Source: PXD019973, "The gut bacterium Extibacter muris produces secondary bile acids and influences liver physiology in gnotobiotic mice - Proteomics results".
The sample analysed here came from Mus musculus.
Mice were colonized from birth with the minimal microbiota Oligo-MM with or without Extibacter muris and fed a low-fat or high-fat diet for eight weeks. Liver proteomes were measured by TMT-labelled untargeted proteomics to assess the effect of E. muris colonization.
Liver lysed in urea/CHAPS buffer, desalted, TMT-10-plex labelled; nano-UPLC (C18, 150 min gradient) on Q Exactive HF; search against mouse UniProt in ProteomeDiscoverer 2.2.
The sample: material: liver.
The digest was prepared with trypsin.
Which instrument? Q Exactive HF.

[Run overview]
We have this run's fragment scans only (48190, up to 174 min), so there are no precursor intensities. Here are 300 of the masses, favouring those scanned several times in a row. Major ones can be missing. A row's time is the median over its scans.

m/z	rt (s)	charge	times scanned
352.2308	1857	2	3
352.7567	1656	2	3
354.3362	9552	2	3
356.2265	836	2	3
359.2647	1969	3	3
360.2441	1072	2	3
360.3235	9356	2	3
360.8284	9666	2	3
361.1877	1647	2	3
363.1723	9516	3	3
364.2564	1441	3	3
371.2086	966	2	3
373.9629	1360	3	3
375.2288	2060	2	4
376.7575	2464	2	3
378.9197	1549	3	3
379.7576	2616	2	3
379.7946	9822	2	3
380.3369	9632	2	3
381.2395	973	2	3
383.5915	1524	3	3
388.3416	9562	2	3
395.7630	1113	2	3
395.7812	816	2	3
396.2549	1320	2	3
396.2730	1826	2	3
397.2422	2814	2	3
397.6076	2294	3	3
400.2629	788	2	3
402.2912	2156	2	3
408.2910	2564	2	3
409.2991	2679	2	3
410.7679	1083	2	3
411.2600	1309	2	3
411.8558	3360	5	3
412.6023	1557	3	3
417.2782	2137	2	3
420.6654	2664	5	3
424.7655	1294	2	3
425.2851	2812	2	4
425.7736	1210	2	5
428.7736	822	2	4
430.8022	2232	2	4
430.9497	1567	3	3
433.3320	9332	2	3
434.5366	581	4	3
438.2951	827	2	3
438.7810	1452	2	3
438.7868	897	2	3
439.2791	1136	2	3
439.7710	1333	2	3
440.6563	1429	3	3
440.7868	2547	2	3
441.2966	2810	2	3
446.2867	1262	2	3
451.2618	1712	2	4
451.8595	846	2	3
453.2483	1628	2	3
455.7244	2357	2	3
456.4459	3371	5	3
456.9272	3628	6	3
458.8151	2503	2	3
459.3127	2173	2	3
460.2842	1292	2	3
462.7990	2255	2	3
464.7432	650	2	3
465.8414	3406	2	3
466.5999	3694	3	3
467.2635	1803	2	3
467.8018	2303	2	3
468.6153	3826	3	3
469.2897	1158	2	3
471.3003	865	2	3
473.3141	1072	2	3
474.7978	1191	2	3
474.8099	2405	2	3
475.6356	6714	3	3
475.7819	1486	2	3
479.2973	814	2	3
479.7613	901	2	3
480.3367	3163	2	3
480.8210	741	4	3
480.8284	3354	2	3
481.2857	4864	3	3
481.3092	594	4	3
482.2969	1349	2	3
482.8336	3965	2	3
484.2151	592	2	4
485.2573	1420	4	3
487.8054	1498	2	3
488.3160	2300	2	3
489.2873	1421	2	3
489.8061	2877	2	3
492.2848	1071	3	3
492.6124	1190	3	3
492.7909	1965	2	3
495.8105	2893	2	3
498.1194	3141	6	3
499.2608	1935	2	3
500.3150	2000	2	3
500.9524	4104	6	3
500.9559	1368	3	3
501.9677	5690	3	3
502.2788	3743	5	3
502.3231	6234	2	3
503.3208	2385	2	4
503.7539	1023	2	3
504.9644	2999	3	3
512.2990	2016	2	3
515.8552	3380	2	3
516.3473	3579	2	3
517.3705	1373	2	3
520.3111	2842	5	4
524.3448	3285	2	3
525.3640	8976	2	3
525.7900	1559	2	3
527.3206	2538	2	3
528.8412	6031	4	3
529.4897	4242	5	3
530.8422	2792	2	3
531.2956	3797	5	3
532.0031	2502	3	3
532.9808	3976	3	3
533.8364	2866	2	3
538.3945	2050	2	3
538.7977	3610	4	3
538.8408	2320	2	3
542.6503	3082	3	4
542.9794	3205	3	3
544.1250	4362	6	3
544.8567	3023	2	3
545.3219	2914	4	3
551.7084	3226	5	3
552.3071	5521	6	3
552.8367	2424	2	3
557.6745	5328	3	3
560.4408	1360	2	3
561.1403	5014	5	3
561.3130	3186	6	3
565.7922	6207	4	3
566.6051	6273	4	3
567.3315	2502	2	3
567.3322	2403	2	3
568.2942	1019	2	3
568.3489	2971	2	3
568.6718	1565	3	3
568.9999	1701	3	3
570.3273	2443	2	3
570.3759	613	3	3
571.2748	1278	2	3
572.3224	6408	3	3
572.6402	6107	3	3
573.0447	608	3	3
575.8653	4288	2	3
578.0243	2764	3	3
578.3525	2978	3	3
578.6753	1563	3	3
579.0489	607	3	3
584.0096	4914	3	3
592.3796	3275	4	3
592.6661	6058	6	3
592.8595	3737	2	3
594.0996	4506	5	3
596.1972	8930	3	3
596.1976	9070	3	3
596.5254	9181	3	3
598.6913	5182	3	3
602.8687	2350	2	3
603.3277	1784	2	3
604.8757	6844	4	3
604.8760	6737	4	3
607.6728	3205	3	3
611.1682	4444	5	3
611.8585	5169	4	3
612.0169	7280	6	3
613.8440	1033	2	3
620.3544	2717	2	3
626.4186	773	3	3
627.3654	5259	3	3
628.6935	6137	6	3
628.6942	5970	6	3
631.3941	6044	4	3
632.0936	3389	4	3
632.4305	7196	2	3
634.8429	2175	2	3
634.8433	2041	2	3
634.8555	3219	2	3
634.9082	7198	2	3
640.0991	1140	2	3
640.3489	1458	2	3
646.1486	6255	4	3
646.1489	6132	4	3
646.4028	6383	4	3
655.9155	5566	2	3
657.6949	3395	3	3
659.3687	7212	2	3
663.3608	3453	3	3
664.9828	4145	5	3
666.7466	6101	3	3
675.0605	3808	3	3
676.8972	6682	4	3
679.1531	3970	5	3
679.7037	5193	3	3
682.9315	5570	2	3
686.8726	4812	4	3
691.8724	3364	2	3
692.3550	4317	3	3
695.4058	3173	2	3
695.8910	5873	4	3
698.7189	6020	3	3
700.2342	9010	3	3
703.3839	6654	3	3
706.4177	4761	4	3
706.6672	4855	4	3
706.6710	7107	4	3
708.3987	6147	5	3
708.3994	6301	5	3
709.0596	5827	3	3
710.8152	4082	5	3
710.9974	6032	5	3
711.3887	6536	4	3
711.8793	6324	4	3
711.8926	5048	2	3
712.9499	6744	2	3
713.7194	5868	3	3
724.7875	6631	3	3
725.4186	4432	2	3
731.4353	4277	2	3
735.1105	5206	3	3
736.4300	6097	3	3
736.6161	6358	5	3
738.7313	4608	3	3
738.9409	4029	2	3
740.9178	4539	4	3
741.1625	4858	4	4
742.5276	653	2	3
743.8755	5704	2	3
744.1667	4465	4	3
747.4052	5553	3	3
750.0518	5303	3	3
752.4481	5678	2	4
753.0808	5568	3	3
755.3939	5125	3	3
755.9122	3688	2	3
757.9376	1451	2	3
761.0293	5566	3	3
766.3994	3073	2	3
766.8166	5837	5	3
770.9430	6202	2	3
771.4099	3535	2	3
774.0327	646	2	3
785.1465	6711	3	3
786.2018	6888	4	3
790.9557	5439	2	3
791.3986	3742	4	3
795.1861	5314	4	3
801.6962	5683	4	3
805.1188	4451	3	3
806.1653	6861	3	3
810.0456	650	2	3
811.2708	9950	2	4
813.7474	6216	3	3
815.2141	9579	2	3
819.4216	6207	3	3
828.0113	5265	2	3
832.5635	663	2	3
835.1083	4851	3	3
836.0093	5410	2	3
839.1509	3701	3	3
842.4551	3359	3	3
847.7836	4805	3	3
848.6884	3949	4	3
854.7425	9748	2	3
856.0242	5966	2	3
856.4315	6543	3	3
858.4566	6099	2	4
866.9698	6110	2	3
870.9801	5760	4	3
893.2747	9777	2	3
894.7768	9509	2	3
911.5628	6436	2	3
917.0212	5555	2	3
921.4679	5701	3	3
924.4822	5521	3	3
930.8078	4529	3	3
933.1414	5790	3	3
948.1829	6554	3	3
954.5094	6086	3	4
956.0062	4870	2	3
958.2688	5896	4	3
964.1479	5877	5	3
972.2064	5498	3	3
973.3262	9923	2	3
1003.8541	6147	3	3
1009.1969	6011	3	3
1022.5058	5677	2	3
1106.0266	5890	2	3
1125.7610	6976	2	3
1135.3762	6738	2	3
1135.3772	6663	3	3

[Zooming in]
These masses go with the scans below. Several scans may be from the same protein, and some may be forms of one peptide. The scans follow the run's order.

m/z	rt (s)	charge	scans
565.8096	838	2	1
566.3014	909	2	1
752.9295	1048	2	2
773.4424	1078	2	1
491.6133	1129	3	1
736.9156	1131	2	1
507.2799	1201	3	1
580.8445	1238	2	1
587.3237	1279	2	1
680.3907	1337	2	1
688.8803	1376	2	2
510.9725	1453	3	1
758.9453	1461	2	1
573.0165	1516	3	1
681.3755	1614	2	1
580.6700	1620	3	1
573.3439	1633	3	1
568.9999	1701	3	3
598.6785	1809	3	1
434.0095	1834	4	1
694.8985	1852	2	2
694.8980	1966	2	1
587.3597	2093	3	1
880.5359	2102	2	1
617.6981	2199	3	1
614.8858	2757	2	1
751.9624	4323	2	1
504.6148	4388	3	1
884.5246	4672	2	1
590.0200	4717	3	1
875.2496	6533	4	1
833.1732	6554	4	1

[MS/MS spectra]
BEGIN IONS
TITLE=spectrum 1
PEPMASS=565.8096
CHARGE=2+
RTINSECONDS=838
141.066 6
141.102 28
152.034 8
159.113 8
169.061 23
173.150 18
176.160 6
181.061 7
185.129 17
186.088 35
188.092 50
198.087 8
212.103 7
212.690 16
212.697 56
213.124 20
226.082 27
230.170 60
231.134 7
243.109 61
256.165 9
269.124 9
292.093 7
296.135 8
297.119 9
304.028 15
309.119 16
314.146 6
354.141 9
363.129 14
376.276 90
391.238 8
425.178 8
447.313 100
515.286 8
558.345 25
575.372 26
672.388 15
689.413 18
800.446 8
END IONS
Candidate: GQGAQNQAK[TMT6plex]
Confidence: secure
Protein: Ribosome-binding protein 1 (Rrbp1, Q99PL5)
Interpreted peaks: b2-NH3 169.061; b2 186.088; b3-NH3 226.082; whole tag 230.170; b3 243.109; b4-H2O 296.135; b4-NH3 297.119; b4 314.146; y1 376.276; b5-NH3 425.178; y2 447.313; y3-NH3 558.345; y3 575.372; y4-NH3 672.388; y4 689.413; y5-NH3 800.446

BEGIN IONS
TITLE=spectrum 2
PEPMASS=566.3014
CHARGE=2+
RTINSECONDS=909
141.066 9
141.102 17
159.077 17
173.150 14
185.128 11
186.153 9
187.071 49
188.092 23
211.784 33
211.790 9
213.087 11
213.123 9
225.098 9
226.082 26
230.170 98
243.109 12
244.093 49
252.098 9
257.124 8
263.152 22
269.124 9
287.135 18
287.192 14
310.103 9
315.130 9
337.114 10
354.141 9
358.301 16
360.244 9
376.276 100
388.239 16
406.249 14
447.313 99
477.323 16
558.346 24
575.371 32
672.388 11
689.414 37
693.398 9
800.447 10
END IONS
Candidate: GEGAQNQAK[TMT6plex]
Confidence: secure
Protein: Ribosome-binding protein 1 (Rrbp1, Q99PL5)
Interpreted peaks: a2 159.077; b2 187.071; b3-H2O 226.082; whole tag 230.170; int. QN 243.109; b3 244.093; int. GAQ 257.124; a4 287.135; b4 315.130; y1 376.276; y2 447.313; y3-NH3 558.346; y3 575.371; y4-NH3 672.388; y4 689.414; y5-NH3 800.447

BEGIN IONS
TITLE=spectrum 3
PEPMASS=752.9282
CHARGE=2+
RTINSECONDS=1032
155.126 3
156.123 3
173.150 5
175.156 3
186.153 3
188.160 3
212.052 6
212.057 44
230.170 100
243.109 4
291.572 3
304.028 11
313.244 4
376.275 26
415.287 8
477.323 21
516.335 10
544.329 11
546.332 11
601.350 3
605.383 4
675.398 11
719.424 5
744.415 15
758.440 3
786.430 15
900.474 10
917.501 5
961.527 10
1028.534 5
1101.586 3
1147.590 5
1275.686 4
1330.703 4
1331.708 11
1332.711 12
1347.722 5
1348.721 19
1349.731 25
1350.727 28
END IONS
Candidate: K[TMT6plex]GEGGQNQTK[TMT6plex]
Confidence: probable
Competing matches: [TMT6plex]-KGEGGQNQTK[TMT6plex], outside chance
Protein: Ribosome-binding protein 1 (Rrbp1, Q99PL5)
Interpreted peaks for the leading candidate: whole tag 230.170; int. GGQ 243.109; y1 376.275; b2 415.287; y2 477.323; a3 516.335; b3 544.329; b4 601.350; y3 605.383; y4 719.424; prec-NH3²⁺ 744.415; a6 758.440; b6 786.430; b7 900.474; y7 961.527; b8 1028.534; y9 1147.590

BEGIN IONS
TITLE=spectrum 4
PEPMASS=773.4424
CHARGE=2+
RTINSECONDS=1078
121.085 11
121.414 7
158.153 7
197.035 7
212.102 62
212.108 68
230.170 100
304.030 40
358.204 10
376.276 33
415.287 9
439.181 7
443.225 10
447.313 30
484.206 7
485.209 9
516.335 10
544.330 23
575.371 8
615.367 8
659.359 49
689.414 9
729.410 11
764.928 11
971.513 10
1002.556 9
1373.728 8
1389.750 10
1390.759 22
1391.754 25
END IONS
Candidate: K[TMT6plex]GEANQNQAK[TMT6plex]
Confidence: favoured
Competing matches: [TMT6plex]-KGEANQNQAK[TMT6plex], outside chance
Protein: Ribosome-binding protein 1 (Rrbp1, Q99PL5)
Interpreted peaks for the leading candidate: whole tag 230.170; y1 376.276; b2 415.287; y2 447.313; int. NQNQ 485.209; a3 516.335; b3 544.330; y3 575.371; b4 615.367; y4 689.414; b5 729.410; prec-NH3²⁺ 764.928; b7 971.513; y7 1002.556

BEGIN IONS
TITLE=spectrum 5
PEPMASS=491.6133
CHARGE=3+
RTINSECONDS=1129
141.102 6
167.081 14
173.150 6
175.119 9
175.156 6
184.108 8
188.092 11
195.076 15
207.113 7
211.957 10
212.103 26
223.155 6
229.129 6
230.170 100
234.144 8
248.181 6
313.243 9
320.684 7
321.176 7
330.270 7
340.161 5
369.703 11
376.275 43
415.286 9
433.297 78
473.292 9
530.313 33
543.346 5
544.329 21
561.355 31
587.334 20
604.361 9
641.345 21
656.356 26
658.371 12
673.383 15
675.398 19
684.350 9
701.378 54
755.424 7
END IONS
Candidate: K[TMT6plex]GDGNPNQGK[TMT6plex]
Confidence: uncertain
Competing matches: [TMT6plex]-KGDGNPNQGK[TMT6plex], uncertain
Protein: Ribosome-binding protein 1 (Rrbp1, Q99PL5)
Interpreted peaks for the leading candidate: int. NP-CO 184.108; int. NP 212.103; whole tag 230.170; a1 330.270; int. PNQ 340.161; y1 376.275; b2 415.286; y2 433.297; b3 530.313; y3-H2O 543.346; y3-NH3 544.329; y3 561.355; b4 587.334; y4-NH3 658.371; a5 673.383; y4 675.398; b5-NH3 684.350; b5 701.378; y5-NH3 755.424

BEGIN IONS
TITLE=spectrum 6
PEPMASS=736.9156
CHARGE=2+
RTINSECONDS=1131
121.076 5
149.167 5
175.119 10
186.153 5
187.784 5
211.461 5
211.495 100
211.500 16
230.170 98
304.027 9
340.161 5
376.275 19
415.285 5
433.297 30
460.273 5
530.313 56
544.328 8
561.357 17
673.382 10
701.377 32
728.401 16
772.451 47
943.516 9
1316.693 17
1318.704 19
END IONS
Candidate: K[TMT6plex]GDGNPNQGK[TMT6plex]
Confidence: uncertain
Competing matches: [TMT6plex]-KGDGNPNQGK[TMT6plex], outside chance
Protein: Ribosome-binding protein 1 (Rrbp1, Q99PL5)
Interpreted peaks for the leading candidate: whole tag 230.170; int. PNQ 340.161; y1 376.275; b2 415.285; y2 433.297; b3 530.313; y3-NH3 544.328; y3 561.357; a5 673.382; b5 701.377; prec-NH3²⁺ 728.401; y5 772.451; y7 943.516

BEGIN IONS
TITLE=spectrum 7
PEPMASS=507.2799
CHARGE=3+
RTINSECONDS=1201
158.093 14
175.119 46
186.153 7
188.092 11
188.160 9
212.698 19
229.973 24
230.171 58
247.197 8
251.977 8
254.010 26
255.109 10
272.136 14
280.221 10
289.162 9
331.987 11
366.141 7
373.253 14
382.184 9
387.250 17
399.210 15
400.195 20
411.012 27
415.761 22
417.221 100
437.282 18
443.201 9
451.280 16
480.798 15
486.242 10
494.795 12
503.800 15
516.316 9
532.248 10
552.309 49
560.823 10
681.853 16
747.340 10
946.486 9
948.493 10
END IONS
Candidate: [TMT6plex]-K[TMT6plex]GEGASN[Deamidated]QNR
Confidence: secure
Protein: Ribosome-binding protein 1 (Rrbp1, Q99PL5)
Interpreted peaks: y1-NH3 158.093; y1 175.119; whole tag 230.171; y2-NH3 272.136; y2 289.162; b3²⁺ 387.250; y3-H2O 399.210; y3-NH3 400.195; b4²⁺ 415.761; y3 417.221; b5²⁺ 451.280; b6²⁺ 494.795; y4 532.248; b7²⁺ 552.309; y7 747.340

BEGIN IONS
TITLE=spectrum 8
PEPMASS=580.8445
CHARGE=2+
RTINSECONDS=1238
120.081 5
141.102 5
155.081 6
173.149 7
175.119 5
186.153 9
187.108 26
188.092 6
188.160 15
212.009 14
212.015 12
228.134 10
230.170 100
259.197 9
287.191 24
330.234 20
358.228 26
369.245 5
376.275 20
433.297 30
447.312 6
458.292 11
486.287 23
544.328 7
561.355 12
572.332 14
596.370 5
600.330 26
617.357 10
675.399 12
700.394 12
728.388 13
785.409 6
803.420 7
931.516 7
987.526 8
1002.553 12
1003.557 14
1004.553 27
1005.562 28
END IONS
Candidate: [TMT6plex]-GAQNQGK[TMT6plex]
Confidence: secure
Protein: Ribosome-binding protein 1 (Rrbp1, Q99PL5)
Interpreted peaks: whole tag 230.170; a1 259.197; b1 287.191; a2 330.234; b2 358.228; y1 376.275; y2 433.297; a3 458.292; b3 486.287; y3-NH3 544.328; y3 561.355; prec-NH3²⁺ 572.332; b4 600.330; y4 675.399; a5 700.394; b5 728.388; b6 785.409

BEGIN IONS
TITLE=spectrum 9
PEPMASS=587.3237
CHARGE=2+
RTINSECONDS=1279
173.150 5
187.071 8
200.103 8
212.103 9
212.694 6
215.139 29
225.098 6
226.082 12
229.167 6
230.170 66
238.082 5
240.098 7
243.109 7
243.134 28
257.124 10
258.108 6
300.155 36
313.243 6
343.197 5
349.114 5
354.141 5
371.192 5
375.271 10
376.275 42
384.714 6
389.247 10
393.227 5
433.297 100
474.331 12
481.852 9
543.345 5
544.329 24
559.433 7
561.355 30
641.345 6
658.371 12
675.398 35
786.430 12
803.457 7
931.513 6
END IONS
Compared with scan 8, this peptide measures about 12.96 Da heavier. The peaks in common include that scan's y1, y2, y3 and y4. Shifted by that mass: scan 8's b1 to 300.155 (b3 here), b2 to 371.192 (b4 here).
Candidate: IEGAQNQGK[TMT6plex]
Confidence: secure
Protein: Ribosome-binding protein 1 (Rrbp1, Q99PL5)
Interpreted peaks: int. EG 187.071; int. AQ 200.103; a2 215.139; whole tag 230.170; int. EGA-H2O 240.098; int. QN 243.109; b2 243.134; int. GAQ 257.124; int. EGA 258.108; b3 300.155; a4 343.197; b4 371.192; y1 376.275; y2 433.297; y3-H2O 543.345; y3-NH3 544.329; y3 561.355; y4-NH3 658.371; y4 675.398; y5-NH3 786.430; y5 803.457; y7 931.513

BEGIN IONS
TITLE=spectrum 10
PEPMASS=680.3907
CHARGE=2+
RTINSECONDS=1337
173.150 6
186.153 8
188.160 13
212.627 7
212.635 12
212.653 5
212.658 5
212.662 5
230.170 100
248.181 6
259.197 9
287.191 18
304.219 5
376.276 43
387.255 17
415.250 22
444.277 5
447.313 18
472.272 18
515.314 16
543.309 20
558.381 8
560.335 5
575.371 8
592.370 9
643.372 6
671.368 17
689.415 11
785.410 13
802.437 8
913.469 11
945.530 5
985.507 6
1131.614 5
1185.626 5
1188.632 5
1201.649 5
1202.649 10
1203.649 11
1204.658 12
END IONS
Against scan 1, the neutral mass is about 229.16 Da heavier. Recurring here: that scan's y1, y2, y3 and y4. Shifted by that mass: that scan's b2 to 415.250, b3 to 472.272, b4 to 543.309.
Candidate: [TMT6plex]-GQGAQNQAK[TMT6plex]
Confidence: secure
Protein: Ribosome-binding protein 1 (Rrbp1, Q99PL5)
Interpreted peaks: whole tag 230.170; a1 259.197; b1 287.191; y1 376.276; a2 387.255; b2 415.250; a3 444.277; y2 447.313; b3 472.272; a4 515.314; b4 543.309; y3 575.371; a5 643.372; b5 671.368; y4 689.415; b6 785.410; b7 913.469; y7 945.530

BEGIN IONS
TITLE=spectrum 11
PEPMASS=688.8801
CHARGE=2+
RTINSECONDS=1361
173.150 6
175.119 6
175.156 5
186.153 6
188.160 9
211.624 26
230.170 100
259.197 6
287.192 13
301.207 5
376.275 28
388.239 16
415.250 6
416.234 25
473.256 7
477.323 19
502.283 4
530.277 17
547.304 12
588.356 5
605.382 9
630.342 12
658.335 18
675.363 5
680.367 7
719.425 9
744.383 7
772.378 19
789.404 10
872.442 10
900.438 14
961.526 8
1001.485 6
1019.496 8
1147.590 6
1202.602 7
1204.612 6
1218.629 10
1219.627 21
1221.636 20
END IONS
Compared with scan 3, this peptide measures about 128.10 Da lighter. The peaks in common include scan 3's y1, y2, y3, y4 and y7. Moved by the same mass: scan 3's b2 to 287.192 (b1 here), b3 to 416.234 (b2 here), b4 to 473.256 (b3 here), b6 to 658.335 (b5 here), b7 to 772.378 (b6 here).
Candidate: [TMT6plex]-GEGGQNQTK[TMT6plex]
Confidence: secure
Protein: Ribosome-binding protein 1 (Rrbp1, Q99PL5)
Interpreted peaks: whole tag 230.170; a1 259.197; b1 287.192; y1 376.275; a2 388.239; b2 416.234; b3 473.256; y2 477.323; a4 502.283; b4 530.277; y3-NH3 588.356; y3 605.382; a5 630.342; b5 658.335; prec-NH3²⁺ 680.367; y4 719.425; a6 744.383; b6 772.378; a7 872.442; b7 900.438; y7 961.526; b8 1001.485

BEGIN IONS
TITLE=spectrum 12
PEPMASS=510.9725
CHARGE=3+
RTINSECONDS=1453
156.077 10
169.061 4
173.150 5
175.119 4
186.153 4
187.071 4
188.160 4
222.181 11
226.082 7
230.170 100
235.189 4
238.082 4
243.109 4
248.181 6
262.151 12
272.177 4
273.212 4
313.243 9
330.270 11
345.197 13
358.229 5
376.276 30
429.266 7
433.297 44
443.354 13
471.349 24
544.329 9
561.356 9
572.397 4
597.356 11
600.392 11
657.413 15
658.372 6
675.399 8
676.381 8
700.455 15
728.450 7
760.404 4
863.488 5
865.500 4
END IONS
Compared with scan 9, the neutral mass is about 357.26 Da heavier. The peaks in common include that scan's y1, y2, y3 and y4. Shifted by that mass: that scan's b2 to 600.392 (b3 here), b3 to 657.413 (b4 here), b4 to 728.450 (b5 here).
Candidate: K[TMT6plex]IEGAQNQGK[TMT6plex]
Confidence: probable
Competing matches: [TMT6plex]-KIEGAQNQGK[TMT6plex], outside chance
Protein: Ribosome-binding protein 1 (Rrbp1, Q99PL5)
Interpreted peaks for the leading candidate: int. EG-H2O 169.061; int. EG 187.071; whole tag 230.170; int. QN 243.109; a1 330.270; y1 376.276; y2 433.297; a2 443.354; b2 471.349; y3-NH3 544.329; y3 561.356; a3 572.397; b3 600.392; b4 657.413; y4-NH3 658.372; y4 675.399; a5 700.455; b5 728.450

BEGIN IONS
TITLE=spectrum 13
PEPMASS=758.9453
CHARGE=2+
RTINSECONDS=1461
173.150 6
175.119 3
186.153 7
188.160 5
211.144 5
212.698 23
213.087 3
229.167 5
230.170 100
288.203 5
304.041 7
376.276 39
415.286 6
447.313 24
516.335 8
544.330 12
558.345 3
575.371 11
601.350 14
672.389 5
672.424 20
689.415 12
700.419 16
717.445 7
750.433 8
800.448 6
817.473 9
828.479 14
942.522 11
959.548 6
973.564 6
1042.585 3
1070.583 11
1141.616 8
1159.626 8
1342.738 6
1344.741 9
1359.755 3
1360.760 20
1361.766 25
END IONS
Candidate: K[TMT6plex]GEGVQNQAK[TMT6plex]
Confidence: favoured
Competing matches: [TMT6plex]-KGEGVQNQAK[TMT6plex], outside chance
Protein: Ribosome-binding protein 1 (Rrbp1, Q99PL5)
Interpreted peaks for the leading candidate: whole tag 230.170; y1 376.276; b2 415.286; y2 447.313; a3 516.335; b3 544.330; y3-NH3 558.345; y3 575.371; b4 601.350; y4-NH3 672.389; a5 672.424; y4 689.415; b5 700.419; prec-NH3²⁺ 750.433; y5-NH3 800.448; y5 817.473; b6 828.479; b7 942.522; y7 973.564; a8 1042.585; b8 1070.583; b9 1141.616; y9 1159.626

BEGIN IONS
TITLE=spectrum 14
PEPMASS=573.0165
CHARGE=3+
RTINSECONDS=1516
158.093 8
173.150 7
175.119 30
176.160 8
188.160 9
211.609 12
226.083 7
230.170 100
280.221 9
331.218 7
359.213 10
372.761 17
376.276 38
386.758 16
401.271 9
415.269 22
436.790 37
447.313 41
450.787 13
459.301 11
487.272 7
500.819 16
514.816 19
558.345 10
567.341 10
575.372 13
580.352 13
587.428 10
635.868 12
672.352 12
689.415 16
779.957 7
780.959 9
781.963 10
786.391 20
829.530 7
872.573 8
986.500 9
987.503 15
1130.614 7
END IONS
Relative to scan 10, the neutral mass is about 357.26 Da heavier. Shared peaks include that scan's y1, y2, y3 and y4. Shifted by that mass: that scan's b3 to 829.530 (b4 here).
Candidate: [TMT6plex]-K[TMT6plex]GQGAQNQAK[TMT6plex]
Confidence: secure
Protein: Ribosome-binding protein 1 (Rrbp1, Q99PL5)
Interpreted peaks: whole tag 230.170; y1 376.276; b3²⁺ 386.758; b4²⁺ 415.269; y2 447.313; b5²⁺ 450.787; b6²⁺ 514.816; y3-NH3 558.345; prec-NH3³⁺ 567.341; y3 575.372; b1 587.428; b8²⁺ 635.868; y4 689.415; b4 829.530; y9 1130.614

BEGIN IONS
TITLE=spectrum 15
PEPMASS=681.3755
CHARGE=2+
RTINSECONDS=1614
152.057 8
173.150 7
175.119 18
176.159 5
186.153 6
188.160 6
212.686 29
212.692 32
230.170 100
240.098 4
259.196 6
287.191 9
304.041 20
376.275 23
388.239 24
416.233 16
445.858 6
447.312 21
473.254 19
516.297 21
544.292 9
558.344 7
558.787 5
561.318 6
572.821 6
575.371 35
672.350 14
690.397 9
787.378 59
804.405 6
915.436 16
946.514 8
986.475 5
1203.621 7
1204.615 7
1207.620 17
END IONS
Against scan 2, this peptide measures about 230.15 Da heavier. Shared peaks include scan 2's y1, y2 and y3.
Candidate: [TMT6plex]-GEGAQN[Deamidated]QAK[TMT6plex]
Confidence: secure
Protein: Ribosome-binding protein 1 (Rrbp1, Q99PL5)
Interpreted peaks: whole tag 230.170; a1 259.196; b1 287.191; y1 376.275; a2 388.239; b2 416.233; y2 447.312; b3 473.254; a4 516.297; b4 544.292; y3-NH3 558.344; y3 575.371; b5 672.350; y4 690.397; b6 787.378; b7 915.436; y7 946.514; b8 986.475

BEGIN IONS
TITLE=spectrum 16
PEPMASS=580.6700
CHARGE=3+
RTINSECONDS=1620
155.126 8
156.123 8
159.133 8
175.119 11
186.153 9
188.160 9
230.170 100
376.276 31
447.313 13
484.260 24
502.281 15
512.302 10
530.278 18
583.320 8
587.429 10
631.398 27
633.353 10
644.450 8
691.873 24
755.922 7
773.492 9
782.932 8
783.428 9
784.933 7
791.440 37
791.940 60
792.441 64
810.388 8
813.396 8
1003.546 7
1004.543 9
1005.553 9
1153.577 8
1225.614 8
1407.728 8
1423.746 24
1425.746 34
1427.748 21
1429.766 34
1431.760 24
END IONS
Candidate: unassigned

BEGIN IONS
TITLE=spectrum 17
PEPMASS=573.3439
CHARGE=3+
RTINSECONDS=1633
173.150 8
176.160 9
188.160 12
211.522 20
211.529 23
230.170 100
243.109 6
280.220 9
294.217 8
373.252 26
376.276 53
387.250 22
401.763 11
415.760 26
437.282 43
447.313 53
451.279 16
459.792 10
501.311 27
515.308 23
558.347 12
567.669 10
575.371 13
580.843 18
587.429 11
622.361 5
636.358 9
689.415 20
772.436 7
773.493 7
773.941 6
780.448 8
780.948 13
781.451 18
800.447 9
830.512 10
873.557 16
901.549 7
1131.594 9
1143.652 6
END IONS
Relative to scan 2, this peptide measures about 586.42 Da heavier. The peaks in common include that scan's y1, y2, y3 and y4. Shifted by that mass: scan 2's b2 to 773.493 (b3 here), b3 to 830.512 (b4 here), b4 to 901.549 (b5 here).
Candidate: [TMT6plex]-K[TMT6plex]GEGAQNQAK[TMT6plex]
Confidence: secure
Protein: Ribosome-binding protein 1 (Rrbp1, Q99PL5)
Interpreted peaks: whole tag 230.170; int. QN 243.109; b1²⁺ 294.217; y1 376.276; b3²⁺ 387.250; b4²⁺ 415.760; y2 447.313; b5²⁺ 451.279; b6²⁺ 515.308; y3-NH3 558.347; prec-NH3³⁺ 567.669; y3 575.371; b1 587.429; b8²⁺ 636.358; y4 689.415; b3 773.493; y5-NH3 800.447; b4 830.512; a5 873.557; b5 901.549; y9 1131.594; b7 1143.652

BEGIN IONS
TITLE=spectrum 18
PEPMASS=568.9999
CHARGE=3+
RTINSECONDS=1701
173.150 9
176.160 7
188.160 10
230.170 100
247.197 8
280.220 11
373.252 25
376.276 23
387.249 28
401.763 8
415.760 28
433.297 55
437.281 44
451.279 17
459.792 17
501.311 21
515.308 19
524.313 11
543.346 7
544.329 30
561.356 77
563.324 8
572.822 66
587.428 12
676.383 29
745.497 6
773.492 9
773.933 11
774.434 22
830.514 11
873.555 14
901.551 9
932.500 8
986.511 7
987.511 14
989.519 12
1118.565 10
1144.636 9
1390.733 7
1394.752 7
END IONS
Relative to scan 8, this peptide measures about 544.30 Da heavier. The peaks in common include that scan's y1, y2 and y3. Moved by the same mass: scan 8's b4 to 1144.636 (b7 here).
Candidate: [TMT6plex]-K[TMT6plex]GEGAQN[Deamidated]QGK[TMT6plex]
Confidence: secure
Protein: Ribosome-binding protein 1 (Rrbp1, Q99PL5)
Interpreted peaks: whole tag 230.170; y1 376.276; b3²⁺ 387.249; b4²⁺ 415.760; y2 433.297; b5²⁺ 451.279; b6²⁺ 515.308; y3-H2O 543.346; y3-NH3 544.329; y3 561.356; prec-NH3³⁺ 563.324; b7²⁺ 572.822; b1 587.428; y4 676.383; a3 745.497; b3 773.492; b4 830.514; a5 873.555; b5 901.551; y7 932.500; y9 1118.565; b7 1144.636

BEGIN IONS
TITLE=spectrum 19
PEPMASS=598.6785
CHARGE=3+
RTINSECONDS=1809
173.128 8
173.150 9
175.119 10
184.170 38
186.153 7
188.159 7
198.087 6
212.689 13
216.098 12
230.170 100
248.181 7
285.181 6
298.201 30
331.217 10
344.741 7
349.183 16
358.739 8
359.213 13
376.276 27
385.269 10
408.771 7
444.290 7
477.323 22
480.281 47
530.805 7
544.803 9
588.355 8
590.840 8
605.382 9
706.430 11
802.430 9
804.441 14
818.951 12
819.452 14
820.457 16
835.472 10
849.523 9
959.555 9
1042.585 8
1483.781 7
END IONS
Candidate: [TMT6plex]-EK[TMT6plex]QDETQTK[TMT6plex]
Confidence: secure
Protein: Catenin alpha-1 (Ctnna1, P26231)
Interpreted peaks: whole tag 230.170; a1 331.217; b2²⁺ 358.739; b1 359.213; y1 376.276; y2 477.323; b4²⁺ 480.281; b5²⁺ 544.803; y3-NH3 588.355; y3 605.382; y4 706.430; y5 835.472; b4 959.555

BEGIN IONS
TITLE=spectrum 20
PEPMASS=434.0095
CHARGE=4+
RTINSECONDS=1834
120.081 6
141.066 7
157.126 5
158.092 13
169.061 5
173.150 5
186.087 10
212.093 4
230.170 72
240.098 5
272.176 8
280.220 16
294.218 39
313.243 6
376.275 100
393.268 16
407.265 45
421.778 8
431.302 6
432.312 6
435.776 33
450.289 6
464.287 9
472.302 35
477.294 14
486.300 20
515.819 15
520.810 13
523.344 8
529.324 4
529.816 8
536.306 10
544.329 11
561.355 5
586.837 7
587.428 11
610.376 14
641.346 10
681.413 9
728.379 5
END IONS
Candidate: [TMT6plex]-K[TMT6plex]PEGTSNQGK[TMT6plex]
Confidence: secure
Protein: Ribosome-binding protein 1 (Rrbp1, Q99PL5)
Interpreted peaks: int. QG-CO 158.092; int. QG 186.087; whole tag 230.170; b1²⁺ 294.218; y1 376.275; b3²⁺ 407.265; b4²⁺ 435.776; b5-H2O²⁺ 477.294; b5²⁺ 486.300; b6-H2O²⁺ 520.810; b6²⁺ 529.816; y3-NH3 544.329; y3 561.355; b7²⁺ 586.837; b1 587.428

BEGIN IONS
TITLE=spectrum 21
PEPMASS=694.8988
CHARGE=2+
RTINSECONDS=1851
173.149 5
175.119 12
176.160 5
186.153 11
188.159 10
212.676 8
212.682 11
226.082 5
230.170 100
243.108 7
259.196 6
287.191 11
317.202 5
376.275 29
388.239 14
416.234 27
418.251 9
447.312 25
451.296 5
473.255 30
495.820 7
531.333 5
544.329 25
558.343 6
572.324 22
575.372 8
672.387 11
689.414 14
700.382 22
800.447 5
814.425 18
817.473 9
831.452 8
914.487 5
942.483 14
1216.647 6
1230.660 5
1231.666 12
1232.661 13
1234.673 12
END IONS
Candidate: [TMT6plex]-GEGVQNQAK[TMT6plex]
Confidence: secure
Protein: Ribosome-binding protein 1 (Rrbp1, Q99PL5)
Interpreted peaks: whole tag 230.170; int. QN 243.108; a1 259.196; b1 287.191; y1 376.275; a2 388.239; b2 416.234; y2 447.312; b3 473.255; a4 544.329; y3-NH3 558.343; b4 572.324; y3 575.372; y4-NH3 672.387; y4 689.414; b5 700.382; y5-NH3 800.447; b6 814.425; y5 817.473; a7 914.487; b7 942.483

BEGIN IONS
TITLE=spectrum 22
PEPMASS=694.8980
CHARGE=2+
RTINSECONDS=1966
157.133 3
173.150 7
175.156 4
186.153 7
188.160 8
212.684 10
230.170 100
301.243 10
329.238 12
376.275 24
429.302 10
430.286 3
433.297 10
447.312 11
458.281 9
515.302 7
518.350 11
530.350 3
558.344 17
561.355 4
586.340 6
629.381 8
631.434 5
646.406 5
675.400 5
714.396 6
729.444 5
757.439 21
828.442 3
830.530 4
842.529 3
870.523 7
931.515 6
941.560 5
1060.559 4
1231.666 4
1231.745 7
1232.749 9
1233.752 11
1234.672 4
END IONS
Compared with scan 8, the neutral mass is about 228.11 Da heavier. Recurring here: that scan's y1, y2, y3 and y4. Shifted by that mass: scan 8's b1 to 515.302 (b3 here), b2 to 586.340 (b4 here), b3 to 714.396 (b5 here), b4 to 828.442 (b6 here).
Candidate: [TMT6plex]-VEGAQNQGK[TMT6plex]
Confidence: secure
Protein: Ribosome-binding protein 1 (Rrbp1, Q99PL5)
Interpreted peaks: whole tag 230.170; a1 301.243; b1 329.238; y1 376.275; a2 430.286; y2 433.297; b2 458.281; b3 515.302; a4 558.344; y3 561.355; b4 586.340; y4 675.400; b5 714.396; b6 828.442; y7 931.515; y8 1060.559

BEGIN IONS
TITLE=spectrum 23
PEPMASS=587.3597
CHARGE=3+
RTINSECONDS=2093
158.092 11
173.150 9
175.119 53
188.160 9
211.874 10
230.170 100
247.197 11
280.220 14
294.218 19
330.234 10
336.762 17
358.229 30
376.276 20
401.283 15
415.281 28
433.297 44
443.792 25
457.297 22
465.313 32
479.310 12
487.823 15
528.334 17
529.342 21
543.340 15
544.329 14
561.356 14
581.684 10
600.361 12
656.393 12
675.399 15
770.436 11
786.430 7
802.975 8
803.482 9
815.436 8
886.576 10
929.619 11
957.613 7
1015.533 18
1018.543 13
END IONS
Compared with scan 12, this peptide measures about 229.16 Da heavier. Recurring here: that scan's y1, y2, y3 and y4. Shifted by that mass: scan 12's b4 to 886.576, b5 to 957.613.
Candidate: [TMT6plex]-K[TMT6plex]IEGAQNQGK[TMT6plex]
Confidence: secure
Protein: Ribosome-binding protein 1 (Rrbp1, Q99PL5)
Interpreted peaks: whole tag 230.170; b1²⁺ 294.218; y1 376.276; b3²⁺ 415.281; y2 433.297; b4²⁺ 443.792; b5²⁺ 479.310; b6²⁺ 543.340; y3-NH3 544.329; y3 561.356; prec-NH3³⁺ 581.684; b7²⁺ 600.361; y4 675.399; y5-NH3 786.430; b4 886.576; a5 929.619; b5 957.613
Another precursor seems to contribute: [TMT6plex]-QVAQNLDR, 2+, precursor 586.83. Ions: y1 175.119; b2 457.297; b3 528.334; b4 656.393; b5 770.436; y7 815.436

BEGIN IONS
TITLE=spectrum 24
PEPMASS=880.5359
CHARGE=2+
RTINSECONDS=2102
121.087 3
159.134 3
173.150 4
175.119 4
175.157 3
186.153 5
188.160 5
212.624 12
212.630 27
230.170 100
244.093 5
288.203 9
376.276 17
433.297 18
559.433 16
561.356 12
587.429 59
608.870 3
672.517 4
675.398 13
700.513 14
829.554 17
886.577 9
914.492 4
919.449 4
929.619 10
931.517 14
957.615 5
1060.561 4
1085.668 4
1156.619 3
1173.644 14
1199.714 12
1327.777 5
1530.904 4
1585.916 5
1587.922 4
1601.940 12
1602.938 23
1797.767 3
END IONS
Same neutral mass as scan 23, in a different charge state and at about the same time. Recurring here: scan 23's b4, b5, y1, y2, y3 and y4.
Candidate: [TMT6plex]-K[TMT6plex]IEGAQNQGK[TMT6plex]
Confidence: secure
Protein: Ribosome-binding protein 1 (Rrbp1, Q99PL5)
Interpreted peaks: whole tag 230.170; y1 376.276; y2 433.297; a1 559.433; y3 561.356; b1 587.429; a2 672.517; y4 675.398; b2 700.513; b3 829.554; b4 886.577; y7-NH3 914.492; a5 929.619; y7 931.517; b5 957.615; y8 1060.561; b6 1085.668; y9-NH3 1156.619; y9 1173.644; b7 1199.714; b8 1327.777

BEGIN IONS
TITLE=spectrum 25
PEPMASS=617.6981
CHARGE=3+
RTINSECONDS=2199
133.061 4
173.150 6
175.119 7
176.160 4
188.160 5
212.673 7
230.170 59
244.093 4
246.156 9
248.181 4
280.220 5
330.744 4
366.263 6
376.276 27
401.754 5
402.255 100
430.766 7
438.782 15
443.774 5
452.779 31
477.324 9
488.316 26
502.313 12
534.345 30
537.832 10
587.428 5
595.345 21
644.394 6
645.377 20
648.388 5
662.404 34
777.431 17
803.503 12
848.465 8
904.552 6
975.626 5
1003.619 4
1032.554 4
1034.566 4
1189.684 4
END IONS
Candidate: [TMT6plex]-K[TMT6plex]TDTVAN[Deamidated]QGTK[TMT6plex]
Confidence: secure
Protein: Ribosome-binding protein 1 (Rrbp1, Q99PL5)
Interpreted peaks: whole tag 230.170; int. N[Deamidated]Q 244.093; y1 376.276; b3²⁺ 402.255; b4-H2O²⁺ 443.774; b4²⁺ 452.779; y2 477.324; b5²⁺ 502.313; y3 534.345; b6²⁺ 537.832; b1 587.428; b7²⁺ 595.345; y4-H2O 644.394; y4-NH3 645.377; y4 662.404; y5 777.431; b3 803.503; y6 848.465; b4 904.552; a5 975.626; b5 1003.619; b7 1189.684

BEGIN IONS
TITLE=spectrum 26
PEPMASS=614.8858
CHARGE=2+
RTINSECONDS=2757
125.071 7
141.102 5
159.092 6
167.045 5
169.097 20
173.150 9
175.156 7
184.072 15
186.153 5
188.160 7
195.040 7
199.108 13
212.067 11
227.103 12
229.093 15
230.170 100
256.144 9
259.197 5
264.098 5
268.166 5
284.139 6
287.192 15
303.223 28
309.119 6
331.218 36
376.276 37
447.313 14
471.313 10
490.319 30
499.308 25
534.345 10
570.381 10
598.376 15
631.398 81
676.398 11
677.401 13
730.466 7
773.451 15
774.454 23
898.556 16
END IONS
Candidate: [TMT6plex]-TPAVPSAK[TMT6plex]
Confidence: secure
Protein: Alpha-methylacyl-CoA racemase (Amacr, O09174)
Interpreted peaks: int. PA-CO 141.102; int. PA 169.097; whole tag 230.170; int. PAV 268.166; a1 303.223; b1 331.218; y1 376.276; y2 447.313; a3 471.313; b3 499.308; y3 534.345; a4 570.381; b4 598.376; y4 631.398; y5 730.466; y7 898.556

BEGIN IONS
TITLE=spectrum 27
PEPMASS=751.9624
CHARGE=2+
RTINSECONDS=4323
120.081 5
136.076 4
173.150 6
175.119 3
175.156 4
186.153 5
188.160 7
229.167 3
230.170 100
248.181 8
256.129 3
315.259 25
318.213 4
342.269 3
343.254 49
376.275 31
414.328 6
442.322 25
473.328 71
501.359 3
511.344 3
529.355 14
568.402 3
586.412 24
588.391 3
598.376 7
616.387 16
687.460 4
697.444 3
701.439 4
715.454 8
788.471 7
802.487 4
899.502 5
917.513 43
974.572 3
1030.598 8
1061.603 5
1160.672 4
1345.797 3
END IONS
Candidate: [TMT6plex]-LVSSVSDLPK[TMT6plex]
Confidence: secure
Protein: Hydroxymethylglutaryl-CoA synthase, mitochondrial (Hmgcs2, P54869)
Interpreted peaks: whole tag 230.170; a1 315.259; b1 343.254; y1 376.275; a2 414.328; b2 442.322; y2 473.328; a3 501.359; b3-H2O 511.344; b3 529.355; y3-H2O 568.402; y3 586.412; a4 588.391; b4-H2O 598.376; b4 616.387; a5 687.460; b5-H2O 697.444; y4 701.439; b5 715.454; y5 788.471; b6 802.487; b7-H2O 899.502; b7 917.513; y7 974.572; b8 1030.598; y8 1061.603; y9 1160.672

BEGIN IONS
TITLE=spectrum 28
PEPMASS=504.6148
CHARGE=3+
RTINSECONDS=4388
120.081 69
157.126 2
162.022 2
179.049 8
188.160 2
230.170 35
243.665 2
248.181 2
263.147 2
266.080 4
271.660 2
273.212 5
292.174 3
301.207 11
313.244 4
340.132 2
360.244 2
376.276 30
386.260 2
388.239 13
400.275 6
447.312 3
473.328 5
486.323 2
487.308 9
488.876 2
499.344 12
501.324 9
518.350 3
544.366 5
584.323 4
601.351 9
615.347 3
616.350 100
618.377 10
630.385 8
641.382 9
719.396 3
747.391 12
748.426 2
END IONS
Candidate: [TMT6plex]-ASLDMFNQK[TMT6plex]
Confidence: secure
Protein: Hydroxymethylglutaryl-CoA synthase, mitochondrial (Hmgcs2, P54869)
Interpreted peaks: imm F 120.081; whole tag 230.170; a1 273.212; b1 301.207; a2 360.244; y1 376.276; b2 388.239; a3 473.328; y2-H2O 486.323; y2-NH3 487.308; b3 501.324; y3-NH3 601.351; b4 616.350; y3 618.377; a5 719.396; b5 747.391; y4-NH3 748.426

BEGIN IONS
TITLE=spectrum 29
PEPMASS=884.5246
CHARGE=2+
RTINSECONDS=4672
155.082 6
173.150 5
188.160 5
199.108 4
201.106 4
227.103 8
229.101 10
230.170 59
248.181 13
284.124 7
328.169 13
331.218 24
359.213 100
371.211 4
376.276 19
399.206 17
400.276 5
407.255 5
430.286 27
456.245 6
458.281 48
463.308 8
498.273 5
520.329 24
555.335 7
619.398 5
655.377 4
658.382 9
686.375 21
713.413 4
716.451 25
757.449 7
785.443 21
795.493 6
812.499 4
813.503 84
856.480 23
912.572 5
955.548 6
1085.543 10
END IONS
Candidate: [TMT6plex]-EVPMVAVPPVGSK[TMT6plex]
Confidence: secure
Protein: Ribosome-binding protein 1 (Rrbp1, Q99PL5)
Interpreted peaks: int. PM-CO 201.106; int. PM 229.101; whole tag 230.170; int. VPM 328.169; a1 331.218; b1 359.213; y1 376.276; int. PMVA 399.206; y6²⁺ 407.255; a2 430.286; b2 458.281; y2 463.308; int. PMVAV 498.273; y3 520.329; b3 555.335; y4 619.398; a4 658.382; b4 686.375; y5 716.451; a5 757.449; b5 785.443; y6-H2O 795.493; y6 813.503; b6 856.480; y7 912.572; b7 955.548

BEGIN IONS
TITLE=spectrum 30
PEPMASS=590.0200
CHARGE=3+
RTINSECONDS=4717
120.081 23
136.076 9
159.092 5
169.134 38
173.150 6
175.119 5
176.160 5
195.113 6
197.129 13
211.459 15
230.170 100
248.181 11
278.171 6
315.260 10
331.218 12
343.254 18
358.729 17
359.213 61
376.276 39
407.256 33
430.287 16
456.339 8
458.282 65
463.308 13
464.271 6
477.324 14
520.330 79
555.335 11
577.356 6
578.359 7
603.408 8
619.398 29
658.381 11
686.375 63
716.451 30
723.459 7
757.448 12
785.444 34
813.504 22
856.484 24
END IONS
Same neutral mass as scan 29, in a different charge state. Recurring here: scan 29's b6, y1, y2, y3, y4, y5, y6 and y6²⁺.
Candidate: [TMT6plex]-EVPMVAVPPVGSK[TMT6plex]
Confidence: secure
Protein: Ribosome-binding protein 1 (Rrbp1, Q99PL5)
Interpreted peaks: int. VP-CO 169.134; int. PP 195.113; int. VP 197.129; whole tag 230.170; a1 331.218; y5²⁺ 358.729; b1 359.213; y1 376.276; y6²⁺ 407.256; a2 430.287; b2 458.282; y2 463.308; y3 520.330; b3 555.335; y4 619.398; a4 658.381; b4 686.375; y5 716.451; a5 757.448; b5 785.444; y6 813.504; b6 856.484

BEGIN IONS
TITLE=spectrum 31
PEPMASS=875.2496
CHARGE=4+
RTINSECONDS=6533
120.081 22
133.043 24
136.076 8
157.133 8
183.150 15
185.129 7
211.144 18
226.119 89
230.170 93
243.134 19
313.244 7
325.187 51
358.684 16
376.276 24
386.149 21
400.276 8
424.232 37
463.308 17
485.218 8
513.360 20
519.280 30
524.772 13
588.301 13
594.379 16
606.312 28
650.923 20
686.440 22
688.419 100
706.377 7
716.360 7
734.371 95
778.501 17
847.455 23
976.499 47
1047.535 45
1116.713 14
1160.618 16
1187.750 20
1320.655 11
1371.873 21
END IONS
Candidate: [TMT6plex]-MSASQLEALC[Carbamidomethyl]PQVINAALALAAK[TMT6plex]PQSK[TMT6plex]
Confidence: secure
Protein: Catenin alpha-1 (Ctnna1, P26231)
Interpreted peaks: imm C(cam) 133.043; int. AL-CO 157.133; int. AL 185.129; int. PQ 226.119; whole tag 230.170; int. LE 243.134; int. PQV 325.187; y1 376.276; int. C[Carbamidomethyl]PQ 386.149; y2 463.308; int. C[Carbamidomethyl]PQV 485.218; b3 519.280; b4-H2O 588.301; y7²⁺ 594.379; b4 606.312; y8²⁺ 650.923; y9²⁺ 686.440; y4 688.419; a5 706.377; b5-H2O 716.360; b5 734.371; y11²⁺ 778.501; b6 847.455; b7 976.499; b8 1047.535; y6 1116.713; b9 1160.618; y7 1187.750; b10 1320.655; y9 1371.873

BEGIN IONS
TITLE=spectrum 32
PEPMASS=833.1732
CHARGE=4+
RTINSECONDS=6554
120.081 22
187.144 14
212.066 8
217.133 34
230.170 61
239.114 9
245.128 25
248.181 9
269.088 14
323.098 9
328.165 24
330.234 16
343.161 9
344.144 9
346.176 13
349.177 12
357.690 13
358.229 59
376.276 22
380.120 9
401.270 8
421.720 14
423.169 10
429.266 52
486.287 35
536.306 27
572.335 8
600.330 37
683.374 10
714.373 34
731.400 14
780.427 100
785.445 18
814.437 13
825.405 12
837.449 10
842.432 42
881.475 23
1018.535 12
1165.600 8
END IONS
Candidate: [TMT6plex]-QAGNNQPFTLDDVQYMIFHTPFC[Carbamidomethyl]K[TMT6plex]
Confidence: probable
Protein: Hydroxymethylglutaryl-CoA synthase, mitochondrial (Hmgcs2, P54869)
Interpreted peaks: imm F 120.081; int. PF-CO 217.133; whole tag 230.170; int. HT 239.114; int. PF 245.128; int. PFT-H2O 328.165; a1 330.234; int. DVQ 343.161; int. LDD 344.144; int. PFT 346.176; b1 358.229; y1 376.276; a2 401.270; int. QYM 423.169; b2 429.266; b3 486.287; y2 536.306; a4 572.335; b4 600.330; y3 683.374; b5 714.373; y4 780.427; a6 814.437; b6-NH3 825.405; b6 842.432; y5 881.475; y6 1018.535; y7 1165.600

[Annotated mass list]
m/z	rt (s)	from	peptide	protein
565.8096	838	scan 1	GQGAQNQAK[TMT6plex]	Rrbp1
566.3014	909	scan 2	GEGAQNQAK[TMT6plex]	Rrbp1
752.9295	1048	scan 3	K[TMT6plex]GEGGQNQTK[TMT6plex] (site uncertain)	Rrbp1
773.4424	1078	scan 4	K[TMT6plex]GEANQNQAK[TMT6plex] (site uncertain)	Rrbp1
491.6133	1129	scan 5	K[TMT6plex]GDGNPNQGK[TMT6plex] (site uncertain)	Rrbp1
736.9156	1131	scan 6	K[TMT6plex]GDGNPNQGK[TMT6plex] (site uncertain)	Rrbp1
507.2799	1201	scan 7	[TMT6plex]-K[TMT6plex]GEGASN[Deamidated]QNR	Rrbp1
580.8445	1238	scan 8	[TMT6plex]-GAQNQGK[TMT6plex]	Rrbp1
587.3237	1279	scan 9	IEGAQNQGK[TMT6plex]	Rrbp1
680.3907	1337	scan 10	[TMT6plex]-GQGAQNQAK[TMT6plex]	Rrbp1
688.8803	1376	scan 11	[TMT6plex]-GEGGQNQTK[TMT6plex]	Rrbp1
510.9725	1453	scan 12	K[TMT6plex]IEGAQNQGK[TMT6plex] (site uncertain)	Rrbp1
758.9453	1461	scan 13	K[TMT6plex]GEGVQNQAK[TMT6plex] (site uncertain)	Rrbp1
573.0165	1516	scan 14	[TMT6plex]-K[TMT6plex]GQGAQNQAK[TMT6plex]	Rrbp1
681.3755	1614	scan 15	[TMT6plex]-GEGAQN[Deamidated]QAK[TMT6plex]	Rrbp1
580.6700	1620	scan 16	not assigned	-
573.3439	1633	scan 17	[TMT6plex]-K[TMT6plex]GEGAQNQAK[TMT6plex]	Rrbp1
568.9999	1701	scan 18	[TMT6plex]-K[TMT6plex]GEGAQN[Deamidated]QGK[TMT6plex]	Rrbp1
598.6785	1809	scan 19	[TMT6plex]-EK[TMT6plex]QDETQTK[TMT6plex]	Ctnna1
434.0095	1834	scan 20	[TMT6plex]-K[TMT6plex]PEGTSNQGK[TMT6plex]	Rrbp1
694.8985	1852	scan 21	[TMT6plex]-GEGVQNQAK[TMT6plex]	Rrbp1
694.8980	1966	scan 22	[TMT6plex]-VEGAQNQGK[TMT6plex]	Rrbp1
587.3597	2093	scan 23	[TMT6plex]-K[TMT6plex]IEGAQNQGK[TMT6plex]	Rrbp1
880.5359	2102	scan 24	[TMT6plex]-K[TMT6plex]IEGAQNQGK[TMT6plex]	Rrbp1
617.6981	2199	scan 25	[TMT6plex]-K[TMT6plex]TDTVAN[Deamidated]QGTK[TMT6plex]	Rrbp1
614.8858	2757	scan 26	[TMT6plex]-TPAVPSAK[TMT6plex]	Amacr
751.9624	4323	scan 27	[TMT6plex]-LVSSVSDLPK[TMT6plex]	Hmgcs2
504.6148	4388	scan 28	[TMT6plex]-ASLDMFNQK[TMT6plex]	Hmgcs2
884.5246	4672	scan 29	[TMT6plex]-EVPMVAVPPVGSK[TMT6plex]	Rrbp1
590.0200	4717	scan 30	[TMT6plex]-EVPMVAVPPVGSK[TMT6plex]	Rrbp1
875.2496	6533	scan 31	[TMT6plex]-MSASQLEALC[Carbamidomethyl]PQVINAALALAAK[TMT6plex]PQSK[TMT6plex]	Ctnna1
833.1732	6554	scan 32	[TMT6plex]-QAGNNQPFTLDDVQYMIFHTPFC[Carbamidomethyl]K[TMT6plex]	Hmgcs2

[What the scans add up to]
- Scans 1, 2, 3, 4, 5, 6, 7, 8, 9, 10, 11, 12, 13, 14, 15, 17, 18, 20, 21, 22, 23, 24, 25, 29 and 30: 19 peptides of Ribosome-binding protein 1 (Rrbp1, Q99PL5). These scans cover residues 176-188, 200-229, 370-379, 382-410, 431-450 and 722-752 of its 1605 residues.
- Scans 19 and 31: 2 peptides of Catenin alpha-1 (Ctnna1, P26231). These scans cover residues 452-478 and 873-881 of its 906 residues.
- Scans 27, 28 and 32: 3 peptides of Hydroxymethylglutaryl-CoA synthase, mitochondrial (Hmgcs2, P54869). These scans cover residues 283-306, 359-367 and 438-447 of its 508 residues.